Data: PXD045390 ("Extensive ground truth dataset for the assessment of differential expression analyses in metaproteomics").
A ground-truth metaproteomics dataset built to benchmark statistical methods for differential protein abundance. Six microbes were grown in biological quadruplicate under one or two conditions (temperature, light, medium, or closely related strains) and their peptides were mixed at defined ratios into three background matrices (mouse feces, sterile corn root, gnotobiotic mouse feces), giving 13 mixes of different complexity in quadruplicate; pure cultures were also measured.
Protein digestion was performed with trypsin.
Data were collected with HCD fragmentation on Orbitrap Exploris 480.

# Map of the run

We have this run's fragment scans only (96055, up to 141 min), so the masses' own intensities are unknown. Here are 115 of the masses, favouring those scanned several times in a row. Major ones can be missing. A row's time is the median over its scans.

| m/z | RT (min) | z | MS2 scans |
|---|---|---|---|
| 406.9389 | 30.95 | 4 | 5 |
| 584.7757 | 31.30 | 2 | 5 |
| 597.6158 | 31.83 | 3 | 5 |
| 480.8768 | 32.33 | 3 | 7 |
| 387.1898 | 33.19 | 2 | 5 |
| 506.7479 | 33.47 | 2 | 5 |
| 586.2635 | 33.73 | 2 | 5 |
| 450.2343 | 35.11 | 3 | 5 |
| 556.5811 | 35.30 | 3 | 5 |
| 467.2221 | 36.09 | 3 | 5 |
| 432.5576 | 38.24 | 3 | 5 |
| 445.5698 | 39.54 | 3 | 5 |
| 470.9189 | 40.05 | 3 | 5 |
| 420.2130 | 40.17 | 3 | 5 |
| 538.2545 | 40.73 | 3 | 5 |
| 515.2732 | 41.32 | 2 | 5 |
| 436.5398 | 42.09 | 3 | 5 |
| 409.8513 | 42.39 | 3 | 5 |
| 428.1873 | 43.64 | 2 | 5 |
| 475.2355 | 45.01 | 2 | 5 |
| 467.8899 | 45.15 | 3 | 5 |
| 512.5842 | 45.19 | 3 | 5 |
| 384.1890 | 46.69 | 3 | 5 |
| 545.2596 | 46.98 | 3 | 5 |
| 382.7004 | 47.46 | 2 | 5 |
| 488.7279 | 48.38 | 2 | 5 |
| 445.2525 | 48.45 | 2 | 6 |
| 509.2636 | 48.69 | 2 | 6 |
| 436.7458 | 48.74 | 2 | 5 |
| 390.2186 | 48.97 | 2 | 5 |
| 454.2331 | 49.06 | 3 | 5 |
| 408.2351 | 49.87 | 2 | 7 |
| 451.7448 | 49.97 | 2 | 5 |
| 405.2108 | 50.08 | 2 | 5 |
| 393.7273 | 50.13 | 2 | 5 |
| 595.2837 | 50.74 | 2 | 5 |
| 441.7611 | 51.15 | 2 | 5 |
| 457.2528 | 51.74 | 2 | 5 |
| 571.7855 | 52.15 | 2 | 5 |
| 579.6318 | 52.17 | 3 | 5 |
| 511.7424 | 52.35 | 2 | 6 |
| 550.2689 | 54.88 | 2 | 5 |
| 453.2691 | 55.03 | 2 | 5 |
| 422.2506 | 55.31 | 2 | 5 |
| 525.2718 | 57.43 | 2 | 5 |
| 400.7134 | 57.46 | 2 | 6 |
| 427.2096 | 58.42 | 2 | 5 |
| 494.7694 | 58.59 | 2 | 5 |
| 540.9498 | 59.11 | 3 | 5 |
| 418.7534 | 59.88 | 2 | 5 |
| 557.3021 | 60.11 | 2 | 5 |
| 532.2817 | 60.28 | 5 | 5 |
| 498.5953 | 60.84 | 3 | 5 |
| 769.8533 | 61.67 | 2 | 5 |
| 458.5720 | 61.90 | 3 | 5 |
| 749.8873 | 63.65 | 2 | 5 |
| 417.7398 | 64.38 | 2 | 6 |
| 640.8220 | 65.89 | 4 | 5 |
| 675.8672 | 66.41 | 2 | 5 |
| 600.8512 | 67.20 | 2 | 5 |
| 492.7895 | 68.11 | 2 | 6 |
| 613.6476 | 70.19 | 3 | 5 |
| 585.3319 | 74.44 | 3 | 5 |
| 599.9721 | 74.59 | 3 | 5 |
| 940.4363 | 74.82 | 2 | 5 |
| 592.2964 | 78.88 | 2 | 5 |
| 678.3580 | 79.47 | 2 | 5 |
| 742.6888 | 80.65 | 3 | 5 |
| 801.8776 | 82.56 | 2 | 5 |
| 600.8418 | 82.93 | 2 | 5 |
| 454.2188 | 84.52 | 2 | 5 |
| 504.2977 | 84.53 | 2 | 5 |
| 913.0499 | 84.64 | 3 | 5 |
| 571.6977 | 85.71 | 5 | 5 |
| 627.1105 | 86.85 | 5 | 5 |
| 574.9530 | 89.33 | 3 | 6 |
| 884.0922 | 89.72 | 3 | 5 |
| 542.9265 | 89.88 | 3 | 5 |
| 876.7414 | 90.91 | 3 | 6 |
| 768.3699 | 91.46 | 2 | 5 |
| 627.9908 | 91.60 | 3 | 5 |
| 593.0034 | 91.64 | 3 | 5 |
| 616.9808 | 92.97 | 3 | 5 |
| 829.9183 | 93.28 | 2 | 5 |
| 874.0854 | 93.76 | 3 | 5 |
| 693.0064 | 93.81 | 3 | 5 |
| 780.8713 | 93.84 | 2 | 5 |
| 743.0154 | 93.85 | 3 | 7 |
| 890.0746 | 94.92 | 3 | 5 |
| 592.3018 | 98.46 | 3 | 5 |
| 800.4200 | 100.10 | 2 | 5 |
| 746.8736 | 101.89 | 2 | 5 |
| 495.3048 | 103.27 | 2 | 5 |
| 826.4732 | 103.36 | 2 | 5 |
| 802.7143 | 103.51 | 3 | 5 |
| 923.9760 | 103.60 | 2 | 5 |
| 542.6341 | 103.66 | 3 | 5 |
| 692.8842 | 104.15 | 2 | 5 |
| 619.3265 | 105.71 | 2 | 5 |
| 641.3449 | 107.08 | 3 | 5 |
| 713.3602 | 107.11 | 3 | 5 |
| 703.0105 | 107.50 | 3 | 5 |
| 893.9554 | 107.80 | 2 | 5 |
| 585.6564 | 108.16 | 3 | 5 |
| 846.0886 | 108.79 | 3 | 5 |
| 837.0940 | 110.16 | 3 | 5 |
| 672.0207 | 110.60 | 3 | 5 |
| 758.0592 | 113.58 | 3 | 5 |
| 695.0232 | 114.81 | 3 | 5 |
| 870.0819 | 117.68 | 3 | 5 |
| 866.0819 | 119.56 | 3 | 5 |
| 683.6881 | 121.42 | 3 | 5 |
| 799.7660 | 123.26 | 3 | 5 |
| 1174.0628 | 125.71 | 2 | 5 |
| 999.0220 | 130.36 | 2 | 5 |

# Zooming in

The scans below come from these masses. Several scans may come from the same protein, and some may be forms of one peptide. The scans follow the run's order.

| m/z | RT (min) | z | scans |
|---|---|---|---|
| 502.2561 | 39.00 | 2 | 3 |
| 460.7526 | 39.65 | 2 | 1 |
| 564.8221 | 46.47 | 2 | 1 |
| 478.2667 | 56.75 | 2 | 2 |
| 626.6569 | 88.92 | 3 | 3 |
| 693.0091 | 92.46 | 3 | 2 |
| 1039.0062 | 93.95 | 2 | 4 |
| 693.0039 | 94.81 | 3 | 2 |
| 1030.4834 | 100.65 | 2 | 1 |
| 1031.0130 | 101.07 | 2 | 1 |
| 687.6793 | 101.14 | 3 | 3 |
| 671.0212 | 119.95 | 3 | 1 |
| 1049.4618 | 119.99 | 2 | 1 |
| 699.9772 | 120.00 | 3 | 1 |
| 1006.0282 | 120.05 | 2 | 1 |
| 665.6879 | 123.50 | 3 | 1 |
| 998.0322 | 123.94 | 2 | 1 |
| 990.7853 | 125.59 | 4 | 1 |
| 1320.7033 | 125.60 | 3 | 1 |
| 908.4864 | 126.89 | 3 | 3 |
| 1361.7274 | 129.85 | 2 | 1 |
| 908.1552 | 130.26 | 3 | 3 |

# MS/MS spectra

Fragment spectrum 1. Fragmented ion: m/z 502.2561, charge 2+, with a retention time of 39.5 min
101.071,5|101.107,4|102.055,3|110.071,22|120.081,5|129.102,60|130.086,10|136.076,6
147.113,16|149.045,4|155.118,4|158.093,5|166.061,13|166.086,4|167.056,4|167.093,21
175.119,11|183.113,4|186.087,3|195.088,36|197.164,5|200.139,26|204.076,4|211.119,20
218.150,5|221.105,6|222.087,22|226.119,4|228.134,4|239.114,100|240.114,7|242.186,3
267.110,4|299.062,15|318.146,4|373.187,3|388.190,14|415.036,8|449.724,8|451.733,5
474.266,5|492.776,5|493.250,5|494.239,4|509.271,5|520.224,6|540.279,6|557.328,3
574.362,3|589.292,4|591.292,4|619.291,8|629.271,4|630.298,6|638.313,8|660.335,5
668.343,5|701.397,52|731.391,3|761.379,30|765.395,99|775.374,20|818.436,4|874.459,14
Interpretation: THPQFM(+15.99)VK, 99%
Matched peaks:
b(2) 239.114
y(6) 765.395
y(1)-H2O 129.102
y(6)-CH4SO 701.397
immonium H 110.071
a(2) 211.119
y(1) 147.113
y(1)-NH3 130.086
int(PQFM(+15.99)V) 619.291
b(2)-H2O 221.105
y(4) 540.279
int(PQFM(+15.99)) 520.224
immonium F 120.081
parent-H2O++ 493.250
immonium Q 101.071
y(7)++ 451.733
y(5) 668.343
immonium K 101.107
int(PQF) 373.187

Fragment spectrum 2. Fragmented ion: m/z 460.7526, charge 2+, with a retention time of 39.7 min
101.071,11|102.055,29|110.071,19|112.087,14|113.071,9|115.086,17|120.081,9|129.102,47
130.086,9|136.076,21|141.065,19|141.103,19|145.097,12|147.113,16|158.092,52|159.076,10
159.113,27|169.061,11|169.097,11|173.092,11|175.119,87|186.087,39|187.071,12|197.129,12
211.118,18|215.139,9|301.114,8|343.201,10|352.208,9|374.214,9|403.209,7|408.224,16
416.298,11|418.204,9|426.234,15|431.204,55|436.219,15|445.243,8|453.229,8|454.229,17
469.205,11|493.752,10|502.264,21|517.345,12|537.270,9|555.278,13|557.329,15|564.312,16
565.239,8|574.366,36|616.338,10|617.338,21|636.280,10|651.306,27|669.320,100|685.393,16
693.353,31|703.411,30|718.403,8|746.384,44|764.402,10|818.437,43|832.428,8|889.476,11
Interpretation: AREFLER, 80%
Matched peaks:
y(1) 175.119
y(1)-NH3 158.092
b(6) 746.384
y(5) 693.353
immonium E 102.055
b(5) 617.338
b(2)-NH3 211.118
y(4) 564.312
immonium R-NH3 112.087
immonium F 120.081
y(6)-NH3 832.428

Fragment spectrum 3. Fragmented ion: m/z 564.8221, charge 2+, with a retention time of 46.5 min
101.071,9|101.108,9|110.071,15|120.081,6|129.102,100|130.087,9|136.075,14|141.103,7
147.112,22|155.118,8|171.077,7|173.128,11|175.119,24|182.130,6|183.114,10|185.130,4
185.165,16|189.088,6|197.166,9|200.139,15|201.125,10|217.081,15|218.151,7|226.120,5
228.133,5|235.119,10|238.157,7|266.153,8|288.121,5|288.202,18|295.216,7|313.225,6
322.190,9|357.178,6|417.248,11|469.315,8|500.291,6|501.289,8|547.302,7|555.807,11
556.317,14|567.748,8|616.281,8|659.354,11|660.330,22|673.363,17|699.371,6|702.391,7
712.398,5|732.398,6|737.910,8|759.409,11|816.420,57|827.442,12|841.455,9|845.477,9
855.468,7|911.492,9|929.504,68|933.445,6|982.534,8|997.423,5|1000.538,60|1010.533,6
Interpretation: KALGVQDELR, 99%
Matched peaks:
y(8) 929.504
y(9) 1000.538
y(7) 816.420
y(1) 175.119
y(5) 660.330
y(2) 288.202
b(2) 200.139
y(3) 417.248
y(6) 759.409
b(2)-NH3 183.114
a(1) 101.108
immonium Q 101.071
y(8)-H2O 911.492
y(9)-H2O 982.534
b(5) 469.315
b(3)-H2O 295.216
b(3) 313.225
b(2)-H2O 182.130
b(7) 712.398
int(VQ) 228.133
int(AL) 185.130

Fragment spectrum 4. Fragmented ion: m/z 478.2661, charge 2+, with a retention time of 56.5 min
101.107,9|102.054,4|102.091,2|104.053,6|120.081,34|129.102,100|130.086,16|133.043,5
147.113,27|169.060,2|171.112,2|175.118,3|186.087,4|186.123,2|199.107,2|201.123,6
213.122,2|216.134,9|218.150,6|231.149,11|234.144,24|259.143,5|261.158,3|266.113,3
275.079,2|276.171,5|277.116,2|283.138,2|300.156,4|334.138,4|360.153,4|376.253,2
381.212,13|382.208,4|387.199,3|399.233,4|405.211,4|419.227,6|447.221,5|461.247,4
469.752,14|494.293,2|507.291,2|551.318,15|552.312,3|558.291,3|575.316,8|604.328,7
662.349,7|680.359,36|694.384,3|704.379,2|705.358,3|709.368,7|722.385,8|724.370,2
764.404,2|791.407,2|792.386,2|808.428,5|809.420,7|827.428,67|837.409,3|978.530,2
Interpretation: KFEGLFSK, 99%
Matched peaks:
y(1)-H2O 129.102
y(7) 827.428
y(6) 680.359
immonium F 120.081
y(1) 147.113
y(2) 234.144
y(1)-NH3 130.086
y(5) 551.318
parent-NH3++ 469.752
y(3) 381.212
y(2)-H2O 216.134
a(1) 101.107
b(5) 575.316
b(6) 722.385
b(7) 809.420
y(6)-H2O 662.349
b(2) 276.171
int(FEGL) 447.221
b(2)-NH3 259.143
int(EGL) 300.156
b(3) 405.211
int(FEG) 334.138
immonium E 102.054
b(3)-H2O 387.199
b(6)-NH3 705.358
b(5)-NH3 558.291
int(LF) 261.158
b(7)-H2O 791.407
y(4) 494.293
b(7)-NH3 792.386
int(GL) 171.112
int(FE) 277.116
b(6)-H2O 704.379

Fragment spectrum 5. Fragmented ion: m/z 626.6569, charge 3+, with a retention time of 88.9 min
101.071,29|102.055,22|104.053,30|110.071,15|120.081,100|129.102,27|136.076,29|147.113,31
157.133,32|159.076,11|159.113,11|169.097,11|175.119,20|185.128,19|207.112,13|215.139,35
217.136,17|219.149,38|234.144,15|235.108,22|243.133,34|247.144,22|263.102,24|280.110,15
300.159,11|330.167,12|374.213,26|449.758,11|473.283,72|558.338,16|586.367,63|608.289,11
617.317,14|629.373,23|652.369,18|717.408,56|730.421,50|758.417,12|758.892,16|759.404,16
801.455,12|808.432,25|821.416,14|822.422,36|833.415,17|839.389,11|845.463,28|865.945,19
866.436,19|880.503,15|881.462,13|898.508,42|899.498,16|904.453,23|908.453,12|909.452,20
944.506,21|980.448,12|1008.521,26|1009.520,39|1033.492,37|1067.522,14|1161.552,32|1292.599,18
Interpretation: FDVSRVEAEQMIVQAR, 99%
Matched peaks:
immonium F 120.081
y(4) 473.283
y(5) 586.367
y(6) 717.408
b(9) 1033.492
b(10) 1161.552
immonium M 104.053
immonium Q 101.071
y(7) 845.463
y(3) 374.213
y(14)++ 808.432
b(2) 263.102
b(8) 904.453
a(2) 235.108
immonium E 102.055
y(1) 175.119
y(15)++ 865.945
b(11) 1292.599
b(7) 833.415
y(13)++ 758.892
Further peaks fit a co-eluting peptide: FVFESAQGNPATAAQIAR/3 at m/z 626.66, with b(2) 247.144, y(5) 558.338, y(6) 629.373, y(7) 730.421, y(8) 801.455, y(9) 898.508, b(9) 980.448

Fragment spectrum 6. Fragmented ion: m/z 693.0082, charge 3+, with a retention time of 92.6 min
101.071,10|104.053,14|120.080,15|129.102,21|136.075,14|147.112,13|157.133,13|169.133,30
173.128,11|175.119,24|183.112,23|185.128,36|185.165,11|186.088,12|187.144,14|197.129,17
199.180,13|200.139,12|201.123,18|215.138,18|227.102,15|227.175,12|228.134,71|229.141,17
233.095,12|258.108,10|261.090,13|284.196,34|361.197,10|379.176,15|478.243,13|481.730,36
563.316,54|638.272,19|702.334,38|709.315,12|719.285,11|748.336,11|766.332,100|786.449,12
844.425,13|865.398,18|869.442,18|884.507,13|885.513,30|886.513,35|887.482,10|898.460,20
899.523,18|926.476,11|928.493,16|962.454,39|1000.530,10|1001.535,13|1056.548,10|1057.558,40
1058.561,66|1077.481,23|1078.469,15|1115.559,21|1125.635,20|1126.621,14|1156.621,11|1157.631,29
Interpretation: IAVISNDSSIDPVGAC(+57.02)VGM(+15.99)R, 99%
Matched peaks:
y(7) 766.332
int(VGA) 228.134
y(9) 962.454
y(7)-CH4SO 702.334
y(9)++ 481.730
b(2) 185.128
b(3) 284.196
y(1) 175.119
y(10) 1077.481
b(11) 1115.559
y(9)-CH4SO 898.460
y(5) 638.272
y(8) 865.398
b(9)-H2O 869.442
y(3) 379.176
immonium M 104.053
a(2) 157.133
b(10) M+1 1001.535
y(4) 478.243
y(6) 709.315
b(10) 1000.530

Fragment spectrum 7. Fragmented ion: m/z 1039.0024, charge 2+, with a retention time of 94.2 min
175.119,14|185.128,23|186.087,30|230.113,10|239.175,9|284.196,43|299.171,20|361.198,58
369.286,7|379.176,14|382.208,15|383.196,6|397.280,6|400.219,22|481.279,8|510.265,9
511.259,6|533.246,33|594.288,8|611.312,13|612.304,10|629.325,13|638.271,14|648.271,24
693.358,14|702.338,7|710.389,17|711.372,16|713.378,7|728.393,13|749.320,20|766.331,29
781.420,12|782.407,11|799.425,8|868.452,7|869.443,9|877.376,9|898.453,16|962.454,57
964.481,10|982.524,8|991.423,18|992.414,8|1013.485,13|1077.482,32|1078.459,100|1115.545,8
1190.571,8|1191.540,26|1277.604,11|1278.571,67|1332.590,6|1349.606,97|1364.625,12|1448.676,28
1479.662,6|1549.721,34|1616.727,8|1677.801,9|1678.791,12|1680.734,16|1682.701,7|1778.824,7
Same neutral mass as scan 6, at another charge, but 2 min later. The peaks in common include that scan's b(3), b(11), y(1), y(3), y(5), y(7), y(9) and y(10).
Interpretation: IAVISNDSSIDPVGAC(+57.02)VGM(+15.99)R, 99%
Matched peaks:
y(9) 962.454
b(3) 284.196
y(10) 1077.482
y(7) 766.331
b(2) 185.128
y(16) 1680.734
y(9)-CH4SO 898.453
y(1) 175.119
y(5) 638.271
y(3) 379.176
y(10)-CH4SO 1013.485
y(13) 1364.625
b(8)-H2O 782.407
y(12) 1277.604
b(9)-H2O 869.443
b(10)-H2O 982.524
y(11) 1190.571
y(16)-CH4SO 1616.727
b(11) 1115.545
a(4) 369.286
y(7)-CH4SO 702.338
b(7) 713.378
y(14) 1479.662
b(4) 397.280

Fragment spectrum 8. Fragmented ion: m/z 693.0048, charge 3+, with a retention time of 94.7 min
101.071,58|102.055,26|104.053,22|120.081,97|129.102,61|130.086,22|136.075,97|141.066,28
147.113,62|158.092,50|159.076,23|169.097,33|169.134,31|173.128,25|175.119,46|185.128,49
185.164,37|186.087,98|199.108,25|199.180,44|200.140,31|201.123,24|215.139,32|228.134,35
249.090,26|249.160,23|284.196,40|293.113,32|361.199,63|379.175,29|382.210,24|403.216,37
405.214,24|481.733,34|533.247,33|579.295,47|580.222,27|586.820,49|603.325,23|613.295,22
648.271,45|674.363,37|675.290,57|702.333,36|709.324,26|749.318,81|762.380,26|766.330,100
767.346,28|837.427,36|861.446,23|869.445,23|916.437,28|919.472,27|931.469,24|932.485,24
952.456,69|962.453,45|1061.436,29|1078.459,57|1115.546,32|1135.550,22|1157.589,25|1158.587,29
Same neutral mass as scan 7, in a different charge state. Shared peaks include scan 7's b(2), b(3), b(11), y(1), y(3), y(7) and y(9).
Interpretation: IAVISNDSSIDPVGAC(+57.02)VGM(+15.99)R, 90%
Matched peaks:
y(7) 766.330
y(1)-NH3 158.092
b(2) 185.128
y(1) 175.119
y(9) 962.453
b(3) 284.196
y(7)-CH4SO 702.333
int(VGA) 228.134
y(9)++ 481.733
b(11) 1115.546
y(3) 379.175
immonium M 104.053

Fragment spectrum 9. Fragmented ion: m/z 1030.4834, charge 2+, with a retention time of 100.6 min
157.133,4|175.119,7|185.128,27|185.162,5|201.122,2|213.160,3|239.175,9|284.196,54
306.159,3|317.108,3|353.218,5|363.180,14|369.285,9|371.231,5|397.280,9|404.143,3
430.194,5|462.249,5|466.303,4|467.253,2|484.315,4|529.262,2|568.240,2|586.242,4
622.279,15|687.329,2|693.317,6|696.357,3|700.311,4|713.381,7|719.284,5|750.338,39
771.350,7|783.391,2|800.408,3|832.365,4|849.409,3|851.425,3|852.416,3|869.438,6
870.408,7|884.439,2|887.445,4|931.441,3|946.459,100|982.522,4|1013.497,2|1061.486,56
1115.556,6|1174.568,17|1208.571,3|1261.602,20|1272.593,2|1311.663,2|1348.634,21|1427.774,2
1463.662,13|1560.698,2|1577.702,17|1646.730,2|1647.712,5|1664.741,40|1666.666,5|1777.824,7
Interpretation: unknown

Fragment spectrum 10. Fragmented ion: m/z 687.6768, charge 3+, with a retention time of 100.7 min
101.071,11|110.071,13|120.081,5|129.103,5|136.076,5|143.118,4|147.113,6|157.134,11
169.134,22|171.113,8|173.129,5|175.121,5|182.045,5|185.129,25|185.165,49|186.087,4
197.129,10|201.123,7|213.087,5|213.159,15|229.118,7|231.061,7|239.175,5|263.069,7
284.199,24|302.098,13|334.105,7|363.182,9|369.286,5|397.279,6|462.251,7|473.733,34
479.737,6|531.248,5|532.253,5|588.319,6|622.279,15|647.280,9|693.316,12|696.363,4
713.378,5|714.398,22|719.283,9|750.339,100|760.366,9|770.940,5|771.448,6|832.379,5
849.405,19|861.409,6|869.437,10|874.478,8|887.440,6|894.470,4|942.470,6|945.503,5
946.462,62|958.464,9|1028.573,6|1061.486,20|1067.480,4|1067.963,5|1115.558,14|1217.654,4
Relative to scan 7, this peptide measures about 15.98 Da lighter. The peaks in common include scan 7's b(2), b(3), b(4), b(7), b(11) and y(1). Shifted by that mass: scan 7's y(5) to 622.279, y(7) to 750.339, y(9) to 946.462, y(10) to 1061.486.
Interpretation: IAVISNDSSIDPVGAC(+57.02)VGMR, 99%
Matched peaks:
y(7) 750.339
y(9) 946.462
int(VI-CO) 185.165
y(9)++ 473.733
b(2) 185.129
b(3) 284.199
int(PV-CO) 169.134
y(10) 1061.486
y(8) 849.405
int(VI) 213.159
y(5) 622.279
b(11) 1115.558
y(6) 693.316
a(2) 157.134
b(9)-H2O 869.437
int(PV) 197.129
y(3) 363.182
int(AV) 171.113
int(ID) 229.118
y(4) 462.251
int(IS) 201.123
b(4) 397.279
b(9) 887.440
y(1) 175.121
int(IS-CO) 173.129
b(7) 713.378
y(8)-NH3 832.379
a(4) 369.286
y(10)++ 531.248
int(DP) 213.087
int(AV-CO) 143.118
b(7)-NH3 696.363

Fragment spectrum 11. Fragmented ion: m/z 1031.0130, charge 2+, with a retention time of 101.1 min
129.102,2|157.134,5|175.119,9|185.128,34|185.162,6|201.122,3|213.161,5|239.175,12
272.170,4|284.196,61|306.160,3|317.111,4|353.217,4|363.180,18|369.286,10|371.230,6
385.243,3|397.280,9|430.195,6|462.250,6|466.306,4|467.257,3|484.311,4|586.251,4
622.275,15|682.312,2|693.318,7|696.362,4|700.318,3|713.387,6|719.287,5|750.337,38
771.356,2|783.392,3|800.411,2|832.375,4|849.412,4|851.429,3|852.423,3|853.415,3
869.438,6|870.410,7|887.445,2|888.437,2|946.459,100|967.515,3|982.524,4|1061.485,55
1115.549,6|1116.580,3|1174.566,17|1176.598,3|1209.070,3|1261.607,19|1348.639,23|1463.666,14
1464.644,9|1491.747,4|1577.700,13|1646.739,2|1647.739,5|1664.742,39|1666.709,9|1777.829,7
The same neutral mass as scan 10, at another charge and at about the same time. The peaks in common include scan 10's y(3), y(4), y(5), y(6), y(7), y(8), y(9) and y(10).
Interpretation: IAVISNDSSIDPVGAC(+57.02)VGMR, 99%
Matched peaks:
y(9) 946.459
b(3) 284.196
y(10) 1061.485
y(16) 1664.742
y(7) 750.337
b(2) 185.128
y(13) 1348.639
y(12) 1261.607
y(3) 363.180
y(11) 1174.566
y(5) 622.275
y(14) 1463.666
y(15) 1577.700
a(4) 369.286
y(1) 175.119
b(4) 397.280
b(9)-NH3 870.410
y(17) 1777.829
y(6) 693.318
b(11) 1115.549
b(7) 713.387
int(AVIS) 371.230
int(ISND) 430.195
b(9)-H2O 869.438
y(4) 462.250
a(2) 157.134
int(VI) 213.161
b(10)-H2O 982.524
b(5) 484.311
y(8)-NH3 832.375
b(7)-NH3 696.362
int(SND) 317.111
y(8) 849.412
b(5)-H2O 466.306
int(IS) 201.122
b(8)-NH3 783.392
y(2) 306.160
b(9) 887.445
y(16)-H2O 1646.739
b(8) 800.411

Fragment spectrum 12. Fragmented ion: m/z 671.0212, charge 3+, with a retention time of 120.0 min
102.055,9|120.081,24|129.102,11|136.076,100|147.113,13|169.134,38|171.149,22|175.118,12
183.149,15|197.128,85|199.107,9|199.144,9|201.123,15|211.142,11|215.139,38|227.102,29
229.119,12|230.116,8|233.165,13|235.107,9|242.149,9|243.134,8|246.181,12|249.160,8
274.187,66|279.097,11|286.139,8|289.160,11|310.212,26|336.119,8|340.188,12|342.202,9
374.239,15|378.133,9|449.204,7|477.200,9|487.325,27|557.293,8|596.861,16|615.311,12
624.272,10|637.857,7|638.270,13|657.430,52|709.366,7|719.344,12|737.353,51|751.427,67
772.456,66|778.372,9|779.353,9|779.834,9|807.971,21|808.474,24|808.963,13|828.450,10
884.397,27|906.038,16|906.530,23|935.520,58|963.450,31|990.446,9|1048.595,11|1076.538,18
Interpretation: LFTM(+15.99)EVPEIYDGIIQVK, 95%
Matched peaks:
immonium Y 136.076
y(7) 772.456
y(8) 935.520
y(6) 657.430
b(6) 737.353
b(8) 963.450
y(4) 487.325
immonium F 120.081
b(9) 1076.538
y(3) 374.239
a(2) 233.165
y(1) 147.113
int(PEI) 340.188
b(6)-H2O 719.344
y(2) 246.181
y(1)-H2O 129.102
y(9) 1048.595
int(TM(+15.99)E) 378.133
immonium E 102.055
int(TM(+15.99)EV) 477.200
int(YDG) 336.119
int(DGI) 286.139
int(IYDG) 449.204
y(11)++ 637.857

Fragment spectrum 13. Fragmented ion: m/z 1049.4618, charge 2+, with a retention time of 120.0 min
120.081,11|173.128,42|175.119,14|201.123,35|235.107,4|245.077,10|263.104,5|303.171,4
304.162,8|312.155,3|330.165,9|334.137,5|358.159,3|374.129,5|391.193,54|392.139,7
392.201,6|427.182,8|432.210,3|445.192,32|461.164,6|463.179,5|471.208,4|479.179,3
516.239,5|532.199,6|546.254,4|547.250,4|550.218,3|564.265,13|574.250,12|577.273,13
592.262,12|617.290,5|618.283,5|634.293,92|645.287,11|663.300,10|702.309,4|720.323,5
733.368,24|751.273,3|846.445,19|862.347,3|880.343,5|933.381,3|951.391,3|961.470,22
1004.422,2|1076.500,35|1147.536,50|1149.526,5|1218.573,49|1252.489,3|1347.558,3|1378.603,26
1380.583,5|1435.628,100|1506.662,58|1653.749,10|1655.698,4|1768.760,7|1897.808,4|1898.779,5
Interpretation: SIEDFAGC(+57.02)AADDLVGWSER, 99%
Matched peaks:
y(13) 1435.628
y(5) 634.293
y(14) 1506.662
y(3) 391.193
y(10) 1147.536
y(11) 1218.573
a(2) 173.128
y(9) 1076.500
b(2) 201.123
b(4) 445.192
y(12) 1378.603
y(6) 733.368
y(8) 961.470
y(7) 846.445
y(1) 175.119
a(5) 564.265
y(4) 577.273
b(5)-H2O 574.250
b(5) 592.262
immonium F 120.081
b(6)-H2O 645.287
int(ED) 245.077
b(6) 663.300
b(3) 330.165
b(4)-H2O 427.182
y(2) 304.162
y(16) 1768.760
b(7) 720.323
int(DF) 263.104
b(8) 880.343
int(EDFA) 463.179
int(DFA) 334.137
b(7)-H2O 702.309
y(17) 1897.808
int(DF-CO) 235.107
b(9) 951.391
b(9)-H2O 933.381
b(12) 1252.489
int(IED) 358.159
b(13)-H2O 1347.558
b(8)-H2O 862.347
b(3)-H2O 312.155
b(10)-H2O 1004.422

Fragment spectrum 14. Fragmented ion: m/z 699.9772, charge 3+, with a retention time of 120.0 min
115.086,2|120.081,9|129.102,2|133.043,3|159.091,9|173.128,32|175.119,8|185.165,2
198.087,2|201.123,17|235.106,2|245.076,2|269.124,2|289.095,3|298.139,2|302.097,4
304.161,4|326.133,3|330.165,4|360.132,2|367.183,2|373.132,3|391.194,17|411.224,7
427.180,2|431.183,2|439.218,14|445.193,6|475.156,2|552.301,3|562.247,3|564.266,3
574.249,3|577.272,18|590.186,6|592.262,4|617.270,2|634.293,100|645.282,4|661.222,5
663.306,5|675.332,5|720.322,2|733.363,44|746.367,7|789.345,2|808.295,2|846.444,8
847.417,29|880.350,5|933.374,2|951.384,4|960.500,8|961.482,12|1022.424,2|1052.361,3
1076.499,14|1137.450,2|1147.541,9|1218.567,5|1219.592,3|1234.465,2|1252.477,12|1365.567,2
The same neutral mass as scan 13, at another charge and at about the same time. Shared peaks include that scan's y(4), y(5), y(6), y(7), y(8), y(9), y(10) and y(11).
Interpretation: SIEDFAGC(+57.02)AADDLVGWSER, 99%
Matched peaks:
y(5) 634.293
y(6) 733.363
a(2) 173.128
y(4) 577.272
b(2) 201.123
y(3) 391.194
y(9) 1076.499
b(12) 1252.477
y(8) 961.482
immonium F 120.081
immonium W 159.091
y(10) 1147.541
y(1) 175.119
y(7) 846.444
b(4) 445.193
b(6) 663.306
y(11) 1218.567
b(8) 880.350
b(9) 951.384
b(5) 592.262
b(6)-H2O 645.282
int(ADD) 302.097
y(2) 304.161
b(3) 330.165
b(5)-H2O 574.249
immonium C(cam) 133.043
int(AADD) 373.132
a(5) 564.266
int(AGC(+57.02)) 289.095
b(7) 720.322
int(AGC(+57.02)A) 360.132
y(5)-NH3 617.270
b(13) 1365.567
int(ED) 245.076
y(6)++ 367.183
b(10) 1022.424
b(4)-H2O 427.180
b(11) 1137.450
b(9)-H2O 933.374
b(12)-H2O 1234.465

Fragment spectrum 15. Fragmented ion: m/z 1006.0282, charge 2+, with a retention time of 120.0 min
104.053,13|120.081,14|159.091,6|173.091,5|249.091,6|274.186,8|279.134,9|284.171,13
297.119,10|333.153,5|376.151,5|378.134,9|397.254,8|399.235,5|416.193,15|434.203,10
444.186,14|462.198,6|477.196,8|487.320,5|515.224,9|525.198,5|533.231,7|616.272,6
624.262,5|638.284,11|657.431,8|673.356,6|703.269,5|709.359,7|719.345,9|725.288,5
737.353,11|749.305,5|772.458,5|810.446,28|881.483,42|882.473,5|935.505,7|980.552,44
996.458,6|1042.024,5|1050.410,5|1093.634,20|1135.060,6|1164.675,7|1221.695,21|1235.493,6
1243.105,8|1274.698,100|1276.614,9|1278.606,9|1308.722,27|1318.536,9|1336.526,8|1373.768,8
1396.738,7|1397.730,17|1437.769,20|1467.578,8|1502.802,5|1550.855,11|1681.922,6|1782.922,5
Same neutral mass as scan 12, at another charge and at about the same time. Shared peaks include scan 12's b(6), y(4), y(6), y(7) and y(8).
Interpretation: LFTM(+15.99)EVPEIYDGIIQVK, 90%
Matched peaks:
y(11) 1274.698
immonium F 120.081
immonium M 104.053
b(5) 638.284
b(6) 737.353
int(TM(+15.99)E) 378.134
b(6)-H2O 719.345
y(6) 657.431
y(12) 1373.768
y(8) 935.505
a(6) 709.359
b(6)-CH4SO 673.356
int(FTM(+15.99)E) 525.198
y(4) 487.320
int(M(+15.99)EV) 376.151
y(13) 1502.802
y(7) 772.458
Further peaks fit a co-eluting peptide: EAGGFATDWDGGATMLESGAIVAGNEIIHK/3 at m/z 1006.47, with y(2) 284.171, y(3) 397.254, b(5) 462.198, b(6) 533.231, b(8) 749.305, y(7) 810.446, y(8) 881.483, y(9) 980.552, b(10) 1050.410, y(10) 1093.634, y(11) 1164.675, y(12) 1221.695, b(13) 1235.493, y(13) 1308.722, y(14) 1437.769, b(15) 1467.578, y(15) 1550.855

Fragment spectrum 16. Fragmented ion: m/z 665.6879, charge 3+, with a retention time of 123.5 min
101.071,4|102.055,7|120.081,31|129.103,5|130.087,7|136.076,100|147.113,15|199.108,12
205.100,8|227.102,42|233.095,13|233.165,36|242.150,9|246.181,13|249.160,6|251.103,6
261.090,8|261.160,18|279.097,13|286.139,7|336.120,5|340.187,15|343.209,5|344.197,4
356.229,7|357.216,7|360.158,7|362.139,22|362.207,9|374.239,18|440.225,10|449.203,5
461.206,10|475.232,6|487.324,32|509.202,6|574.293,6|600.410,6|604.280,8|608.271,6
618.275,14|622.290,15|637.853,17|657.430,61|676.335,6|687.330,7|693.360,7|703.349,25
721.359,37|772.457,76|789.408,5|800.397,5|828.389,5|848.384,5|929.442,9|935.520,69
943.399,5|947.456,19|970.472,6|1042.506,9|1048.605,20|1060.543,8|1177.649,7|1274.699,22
Against scan 12, the neutral mass is about 16.00 Da lighter. The peaks in common include scan 12's y(2), y(3), y(4), y(6), y(7), y(8), y(9) and y(11)++. Moved by the same mass: scan 12's b(6) to 721.359, b(8) to 947.456, b(9) to 1060.543.
Interpretation: LFTMEVPEIYDGIIQVK, 99%
Matched peaks:
immonium Y 136.076
y(7) 772.457
y(8) 935.520
y(6) 657.430
int(PE) 227.102
b(6) 721.359
a(2) 233.165
y(4) 487.324
immonium F 120.081
b(6)-H2O 703.349
int(TME) 362.139
y(11) 1274.699
y(9) 1048.605
b(8) 947.456
b(2) 261.160
y(3) 374.239
y(11)++ 637.853
y(1) 147.113
b(5) 622.290
int(PEI) 340.187
int(PEIYD) 618.275
int(TM) 233.095
y(2) 246.181
int(YD) 279.097
int(PE-CO) 199.108
int(TMEV) 461.206
b(3) 362.207
b(8)-H2O 929.442
int(IQ) 242.150
int(ME) 261.090
b(5)-H2O 604.280
int(TM-CO) 205.100
b(9) 1060.543
y(10) 1177.649
a(6) 693.360
immonium E 102.055
y(3)-H2O 356.229
y(3)-NH3 357.216
int(DGI) 286.139
int(MEV) 360.158
y(1)-NH3 130.087
y(5) 600.410
int(YD-CO) 251.103
b(4)-H2O 475.232
y(1)-H2O 129.103
int(IYDG) 449.203
b(7)-H2O 800.397
int(YDG) 336.120
b(3)-H2O 344.197
immonium Q 101.071

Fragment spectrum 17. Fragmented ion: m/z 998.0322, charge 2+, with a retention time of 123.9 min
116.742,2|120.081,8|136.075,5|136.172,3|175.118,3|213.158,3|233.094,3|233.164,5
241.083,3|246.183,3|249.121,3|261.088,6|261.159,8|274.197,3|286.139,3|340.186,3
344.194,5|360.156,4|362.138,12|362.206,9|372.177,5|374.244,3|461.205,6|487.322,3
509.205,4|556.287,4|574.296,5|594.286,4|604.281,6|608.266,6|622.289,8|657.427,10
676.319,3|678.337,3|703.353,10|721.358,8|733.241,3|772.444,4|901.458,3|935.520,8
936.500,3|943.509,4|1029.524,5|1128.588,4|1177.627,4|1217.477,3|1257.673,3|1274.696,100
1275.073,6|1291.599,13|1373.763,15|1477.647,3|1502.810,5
The same neutral mass as scan 16, in a different charge state and at about the same time. Recurring here: that scan's b(5), b(6), y(2), y(3), y(4), y(6), y(8) and y(11).
Interpretation: LFTMEVPEIYDGIIQVK, 99%
Matched peaks:
y(11) 1274.696
y(12) 1373.763
int(TME) 362.138
y(6) 657.427
b(6)-H2O 703.353
b(3) 362.206
b(5) 622.289
b(6) 721.358
y(8) 935.520
b(2) 261.159
immonium F 120.081
int(TMEV) 461.205
b(5)-H2O 604.281
int(ME) 261.088
b(3)-H2O 344.194
immonium Y 136.075
y(13) 1502.810
a(2) 233.164
int(MEV) 360.156
int(FTME) 509.205
y(11)-NH3 1257.673
int(TM) 233.094
int(DGI) 286.139
y(3) 374.244
int(PEI) 340.186
y(4) 487.322
y(2) 246.183
int(FT) 249.121

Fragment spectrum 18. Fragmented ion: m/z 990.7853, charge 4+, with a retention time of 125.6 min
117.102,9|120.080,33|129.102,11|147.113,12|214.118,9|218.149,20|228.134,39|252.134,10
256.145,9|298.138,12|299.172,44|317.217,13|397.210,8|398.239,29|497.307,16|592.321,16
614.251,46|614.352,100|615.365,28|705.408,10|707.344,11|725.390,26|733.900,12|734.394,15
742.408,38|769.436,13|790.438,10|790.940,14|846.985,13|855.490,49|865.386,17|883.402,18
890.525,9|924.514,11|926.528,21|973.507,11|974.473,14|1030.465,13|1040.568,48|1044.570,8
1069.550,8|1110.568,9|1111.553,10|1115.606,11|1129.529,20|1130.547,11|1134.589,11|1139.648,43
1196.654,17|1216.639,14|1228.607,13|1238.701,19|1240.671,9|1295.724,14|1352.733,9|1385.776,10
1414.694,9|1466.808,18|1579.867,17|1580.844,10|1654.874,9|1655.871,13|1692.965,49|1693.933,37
Interpretation: VQAVVGELQGEKIDIIPWSQDPATFVVNALQPAEVAK, 99%
Matched peaks:
y(6) 614.352
b(16) 1692.965
y(8) 855.490
y(10) 1040.568
b(3) 299.172
y(11) 1139.648
b(2) 228.134
y(7) 742.408
immonium F 120.080
b(4) 398.239
y(7)-NH3 725.390
y(9) 926.528
y(2) 218.149
y(12) 1238.701
b(15) 1579.867
b(5) 497.307
b(14)++ M+1 734.394
b(15)++ M+1 790.940
y(3) 317.217
b(16)++ 846.985
int(PAE) 298.138
y(1) 147.113
b(14)++ 733.900
b(9) 924.514
y(1)-H2O 129.102
y(21)++ 1134.589
b(15)++ 790.438
y(13) 1385.776
b(11) 1110.568
y(25)-H2O++ 1352.733
int(VN) 214.118
int(PAEV) 397.210

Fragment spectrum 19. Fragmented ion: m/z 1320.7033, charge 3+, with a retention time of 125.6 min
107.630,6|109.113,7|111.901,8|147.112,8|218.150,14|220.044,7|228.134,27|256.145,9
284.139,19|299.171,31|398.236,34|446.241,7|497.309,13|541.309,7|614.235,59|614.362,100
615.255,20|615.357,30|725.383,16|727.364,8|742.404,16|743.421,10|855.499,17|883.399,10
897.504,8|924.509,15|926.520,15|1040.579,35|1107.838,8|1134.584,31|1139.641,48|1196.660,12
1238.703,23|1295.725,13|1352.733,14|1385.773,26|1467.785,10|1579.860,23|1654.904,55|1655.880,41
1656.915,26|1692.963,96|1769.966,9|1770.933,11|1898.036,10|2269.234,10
The same neutral mass as scan 18, in a different charge state and at about the same time. Recurring here: scan 18's y(7), y(8), y(9), y(10), y(11), y(12), y(13) and y(21)++.
Interpretation: VQAVVGELQGEKIDIIPWSQDPATFVVNALQPAEVAK, 99%
Matched peaks:
y(6) 614.362
b(16) 1692.963
y(16) 1654.904
y(11) 1139.641
y(10) 1040.579
b(4) 398.236
y(21)++ 1134.584
b(3) 299.171
b(2) 228.134
y(13) 1385.773
y(12) 1238.703
b(15) 1579.860
int(PW) 284.139
y(8) 855.499
y(7) 742.404
y(7)-NH3 725.383
b(9) 924.509
y(9) 926.520
y(2) 218.150
y(25)-H2O++ 1352.733
b(5) 497.309
y(18) 1898.036
y(17) 1769.966
int(PW-CO) 256.145
y(1) 147.112

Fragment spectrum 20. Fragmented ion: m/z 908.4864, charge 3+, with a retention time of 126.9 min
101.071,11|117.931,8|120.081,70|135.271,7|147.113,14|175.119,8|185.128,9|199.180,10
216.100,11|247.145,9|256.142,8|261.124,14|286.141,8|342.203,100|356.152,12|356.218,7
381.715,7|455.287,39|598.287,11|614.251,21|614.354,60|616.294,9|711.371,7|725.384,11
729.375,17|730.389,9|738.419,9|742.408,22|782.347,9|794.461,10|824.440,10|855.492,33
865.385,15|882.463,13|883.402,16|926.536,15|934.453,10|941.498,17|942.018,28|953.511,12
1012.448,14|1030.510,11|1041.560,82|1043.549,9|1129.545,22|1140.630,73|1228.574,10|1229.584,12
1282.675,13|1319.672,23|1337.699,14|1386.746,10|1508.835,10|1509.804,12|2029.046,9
Relative to scan 19, this peptide measures about 1236.65 Da lighter. Recurring here: scan 19's y(1), y(6), y(7), y(8) and y(9).
Interpretation: IDIIPWSQDPATFVVN(+0.98)ALQPAEVAK, 99%
Matched peaks:
b(3) 342.203
y(10) 1041.560
y(11) 1140.630
immonium F 120.081
y(6) 614.354
b(4) 455.287
y(8) 855.492
b(12)-H2O 1319.672
y(7) 742.408
y(9) 926.536
y(1) 147.113
b(8) 953.511
immonium Q 101.071
int(SQ) 216.100
y(7)-NH3 725.384
b(6) 738.419
int(FV) 247.145
int(AL) 185.128
int(VN(+0.98)A) 286.141

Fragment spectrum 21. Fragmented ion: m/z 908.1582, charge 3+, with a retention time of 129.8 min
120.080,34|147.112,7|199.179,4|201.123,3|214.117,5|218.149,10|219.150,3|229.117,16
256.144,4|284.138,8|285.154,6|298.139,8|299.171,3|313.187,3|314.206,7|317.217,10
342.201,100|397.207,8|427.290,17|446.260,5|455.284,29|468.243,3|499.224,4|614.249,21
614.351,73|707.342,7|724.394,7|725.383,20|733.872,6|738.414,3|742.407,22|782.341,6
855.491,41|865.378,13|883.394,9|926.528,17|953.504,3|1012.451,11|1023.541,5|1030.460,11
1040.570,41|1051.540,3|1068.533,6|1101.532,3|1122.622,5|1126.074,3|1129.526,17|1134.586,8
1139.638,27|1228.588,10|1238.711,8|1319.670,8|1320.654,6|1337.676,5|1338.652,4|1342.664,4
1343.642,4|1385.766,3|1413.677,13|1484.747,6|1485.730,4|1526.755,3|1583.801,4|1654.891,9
Compared with scan 20, the neutral mass is about 0.98 Da lighter. Shared peaks include that scan's b(4), b(6), b(8), y(1), y(6), y(7), y(8) and y(9). Shifted by that mass: that scan's y(10) to 1040.570, y(11) to 1139.638.
Interpretation: IDIIPWSQDPATFVVNALQPAEVAK, 99%
Matched peaks:
b(3) 342.201
y(6) 614.351
y(10) 1040.570
y(8) 855.491
immonium F 120.080
b(4) 455.284
y(11) 1139.638
y(7) 742.407
y(7)-NH3 725.383
a(4) 427.290
y(9) 926.528
b(2) 229.117
y(2) 218.149
y(3) 317.217
int(PAEV) 397.207
int(PW) 284.138
y(12) 1238.711
b(12)-H2O 1319.670
int(PAE) 298.139
y(21)++ 1134.586
a(3) 314.206
y(7)-H2O 724.394
y(1) 147.112
int(VNA) 285.154
b(12)-NH3 1320.654
b(13) 1484.747
b(9) 1068.533
b(12) 1337.676
int(VN) 214.117
y(4) 446.260
y(10)-NH3 1023.541
y(11)-NH3 1122.622
int(PW-CO) 256.144
b(14) 1583.801
int(PAEVA) 468.243
int(VVN) 313.187
b(6) 738.414
y(13) 1385.766
b(8) 953.504
a(2) 201.123
int(NAL) 299.171
y(21)-NH3++ 1126.074

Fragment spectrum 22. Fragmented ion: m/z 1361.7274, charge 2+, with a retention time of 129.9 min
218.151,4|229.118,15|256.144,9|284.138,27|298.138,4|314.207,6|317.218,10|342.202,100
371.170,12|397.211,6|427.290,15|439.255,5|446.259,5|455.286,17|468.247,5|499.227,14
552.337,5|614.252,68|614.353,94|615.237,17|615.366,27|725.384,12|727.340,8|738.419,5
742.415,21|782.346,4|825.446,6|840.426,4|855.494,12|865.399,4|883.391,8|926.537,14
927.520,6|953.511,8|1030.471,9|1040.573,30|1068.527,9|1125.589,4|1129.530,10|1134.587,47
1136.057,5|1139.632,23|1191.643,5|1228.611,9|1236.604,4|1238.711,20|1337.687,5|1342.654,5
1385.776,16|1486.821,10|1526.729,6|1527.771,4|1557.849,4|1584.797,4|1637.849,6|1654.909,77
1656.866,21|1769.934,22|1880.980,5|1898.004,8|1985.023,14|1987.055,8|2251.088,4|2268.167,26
The same neutral mass as scan 21, at another charge and at about the same time. The peaks in common include that scan's y(7), y(8), y(9), y(10), y(11), y(12), y(13) and y(21)++.
Interpretation: IDIIPWSQDPATFVVNALQPAEVAK, 99%
Matched peaks:
b(3) 342.202
y(6) 614.353
y(16) 1654.909
int(PWSQD) 614.252
y(21)++ 1134.587
y(10) 1040.573
int(PW) 284.138
y(21) 2268.167
y(11) 1139.632
y(17) 1769.934
y(7) 742.415
y(12) 1238.711
b(4) 455.286
y(13) 1385.776
a(4) 427.290
b(2) 229.118
y(9) 926.537
y(19) 1985.023
int(PWSQ) 499.227
int(PWS) 371.170
y(8) 855.494
y(7)-NH3 725.384
y(3) 317.218
y(14) 1486.821
b(9) 1068.527
int(PW-CO) 256.144
b(8) 953.511
y(18) 1898.004
a(3) 314.207
int(PAEV) 397.211
b(7) 825.446
b(6) 738.419
int(DIIP) 439.255
y(18)-NH3 1880.980
b(12) 1337.687
y(4) 446.259
b(5) 552.337
int(PAEVA) 468.247
int(PAE) 298.138
y(15) 1557.849
y(2) 218.151
b(11) 1236.604
y(21)-H2O++ 1125.589

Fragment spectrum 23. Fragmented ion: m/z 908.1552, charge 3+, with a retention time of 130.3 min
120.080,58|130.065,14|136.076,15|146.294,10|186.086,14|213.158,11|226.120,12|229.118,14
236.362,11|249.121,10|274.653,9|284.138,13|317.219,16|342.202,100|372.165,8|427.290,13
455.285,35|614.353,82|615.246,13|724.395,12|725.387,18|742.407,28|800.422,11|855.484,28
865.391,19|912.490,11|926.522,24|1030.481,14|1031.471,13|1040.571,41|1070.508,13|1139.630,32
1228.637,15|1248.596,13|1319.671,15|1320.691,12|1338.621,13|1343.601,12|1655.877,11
The same neutral mass as scan 22, in a different charge state and at about the same time. The peaks in common include that scan's b(4), y(3), y(6), y(7), y(8), y(9), y(10) and y(11).
Interpretation: IDIIPWSQDPATFVVNALQPAEVAK, 90%
Matched peaks:
b(3) 342.202
y(6) 614.353
immonium F 120.080
y(10) 1040.571
b(4) 455.285
y(11) 1139.630
y(7) 742.407
y(8) 855.484
y(9) 926.522
y(7)-NH3 725.387
y(3) 317.219
b(12)-H2O 1319.671
int(NA) 186.086
b(2) 229.118
a(4) 427.290
int(PW) 284.138
y(7)-H2O 724.395
int(QP) 226.120
int(TF) 249.121

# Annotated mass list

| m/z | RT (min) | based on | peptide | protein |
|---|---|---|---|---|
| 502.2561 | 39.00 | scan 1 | THPQFM(+15.99)VK | nusA |
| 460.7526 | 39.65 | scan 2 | AREFLER (uncertain) | nusA, if the peptide is right |
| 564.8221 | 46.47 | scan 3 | KALGVQDELR | nusA |
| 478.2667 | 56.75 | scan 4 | KFEGLFSK | nusA |
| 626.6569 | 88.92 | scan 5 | FDVSRVEAEQMIVQAR | nusA |
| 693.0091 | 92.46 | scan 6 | IAVISNDSSIDPVGAC(+57.02)VGM(+15.99)R | nusA |
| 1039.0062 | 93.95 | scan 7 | IAVISNDSSIDPVGAC(+57.02)VGM(+15.99)R | nusA |
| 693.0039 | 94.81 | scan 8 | IAVISNDSSIDPVGAC(+57.02)VGM(+15.99)R | nusA |
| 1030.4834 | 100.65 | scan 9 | unassigned | - |
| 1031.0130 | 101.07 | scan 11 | IAVISNDSSIDPVGAC(+57.02)VGMR | nusA |
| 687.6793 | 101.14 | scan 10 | IAVISNDSSIDPVGAC(+57.02)VGMR | nusA |
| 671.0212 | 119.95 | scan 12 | LFTM(+15.99)EVPEIYDGIIQVK | nusA |
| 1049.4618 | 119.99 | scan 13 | SIEDFAGC(+57.02)AADDLVGWSER | nusA |
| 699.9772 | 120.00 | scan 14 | SIEDFAGC(+57.02)AADDLVGWSER | nusA |
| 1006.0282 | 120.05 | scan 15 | LFTM(+15.99)EVPEIYDGIIQVK | nusA |
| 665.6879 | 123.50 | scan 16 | LFTMEVPEIYDGIIQVK | nusA |
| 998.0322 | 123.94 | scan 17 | LFTMEVPEIYDGIIQVK | nusA |
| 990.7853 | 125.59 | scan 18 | VQAVVGELQGEKIDIIPWSQDPATFVVNALQPAEVAK | nusA |
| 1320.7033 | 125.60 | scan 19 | VQAVVGELQGEKIDIIPWSQDPATFVVNALQPAEVAK | nusA |
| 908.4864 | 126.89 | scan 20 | IDIIPWSQDPATFVVN(+0.98)ALQPAEVAK | nusA |
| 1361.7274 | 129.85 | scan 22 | IDIIPWSQDPATFVVNALQPAEVAK | nusA |
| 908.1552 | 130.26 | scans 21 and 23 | IDIIPWSQDPATFVVNALQPAEVAK | nusA |

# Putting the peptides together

- Scans 1, 3, 4, 5, 6, 7, 8, 10, 11, 12, 13, 14, 15, 16, 17, 18, 19, 20, 21, 22 and 23: 9 peptides of Transcription termination/antitermination protein NusA (nusA, Q1MN37, Rhizobium johnstonii). These scans cover residues 204-228, 240-259, 263-299, 430-439, 459-477 and 484-507 of its 533 residues. Scan 2 may belong here too.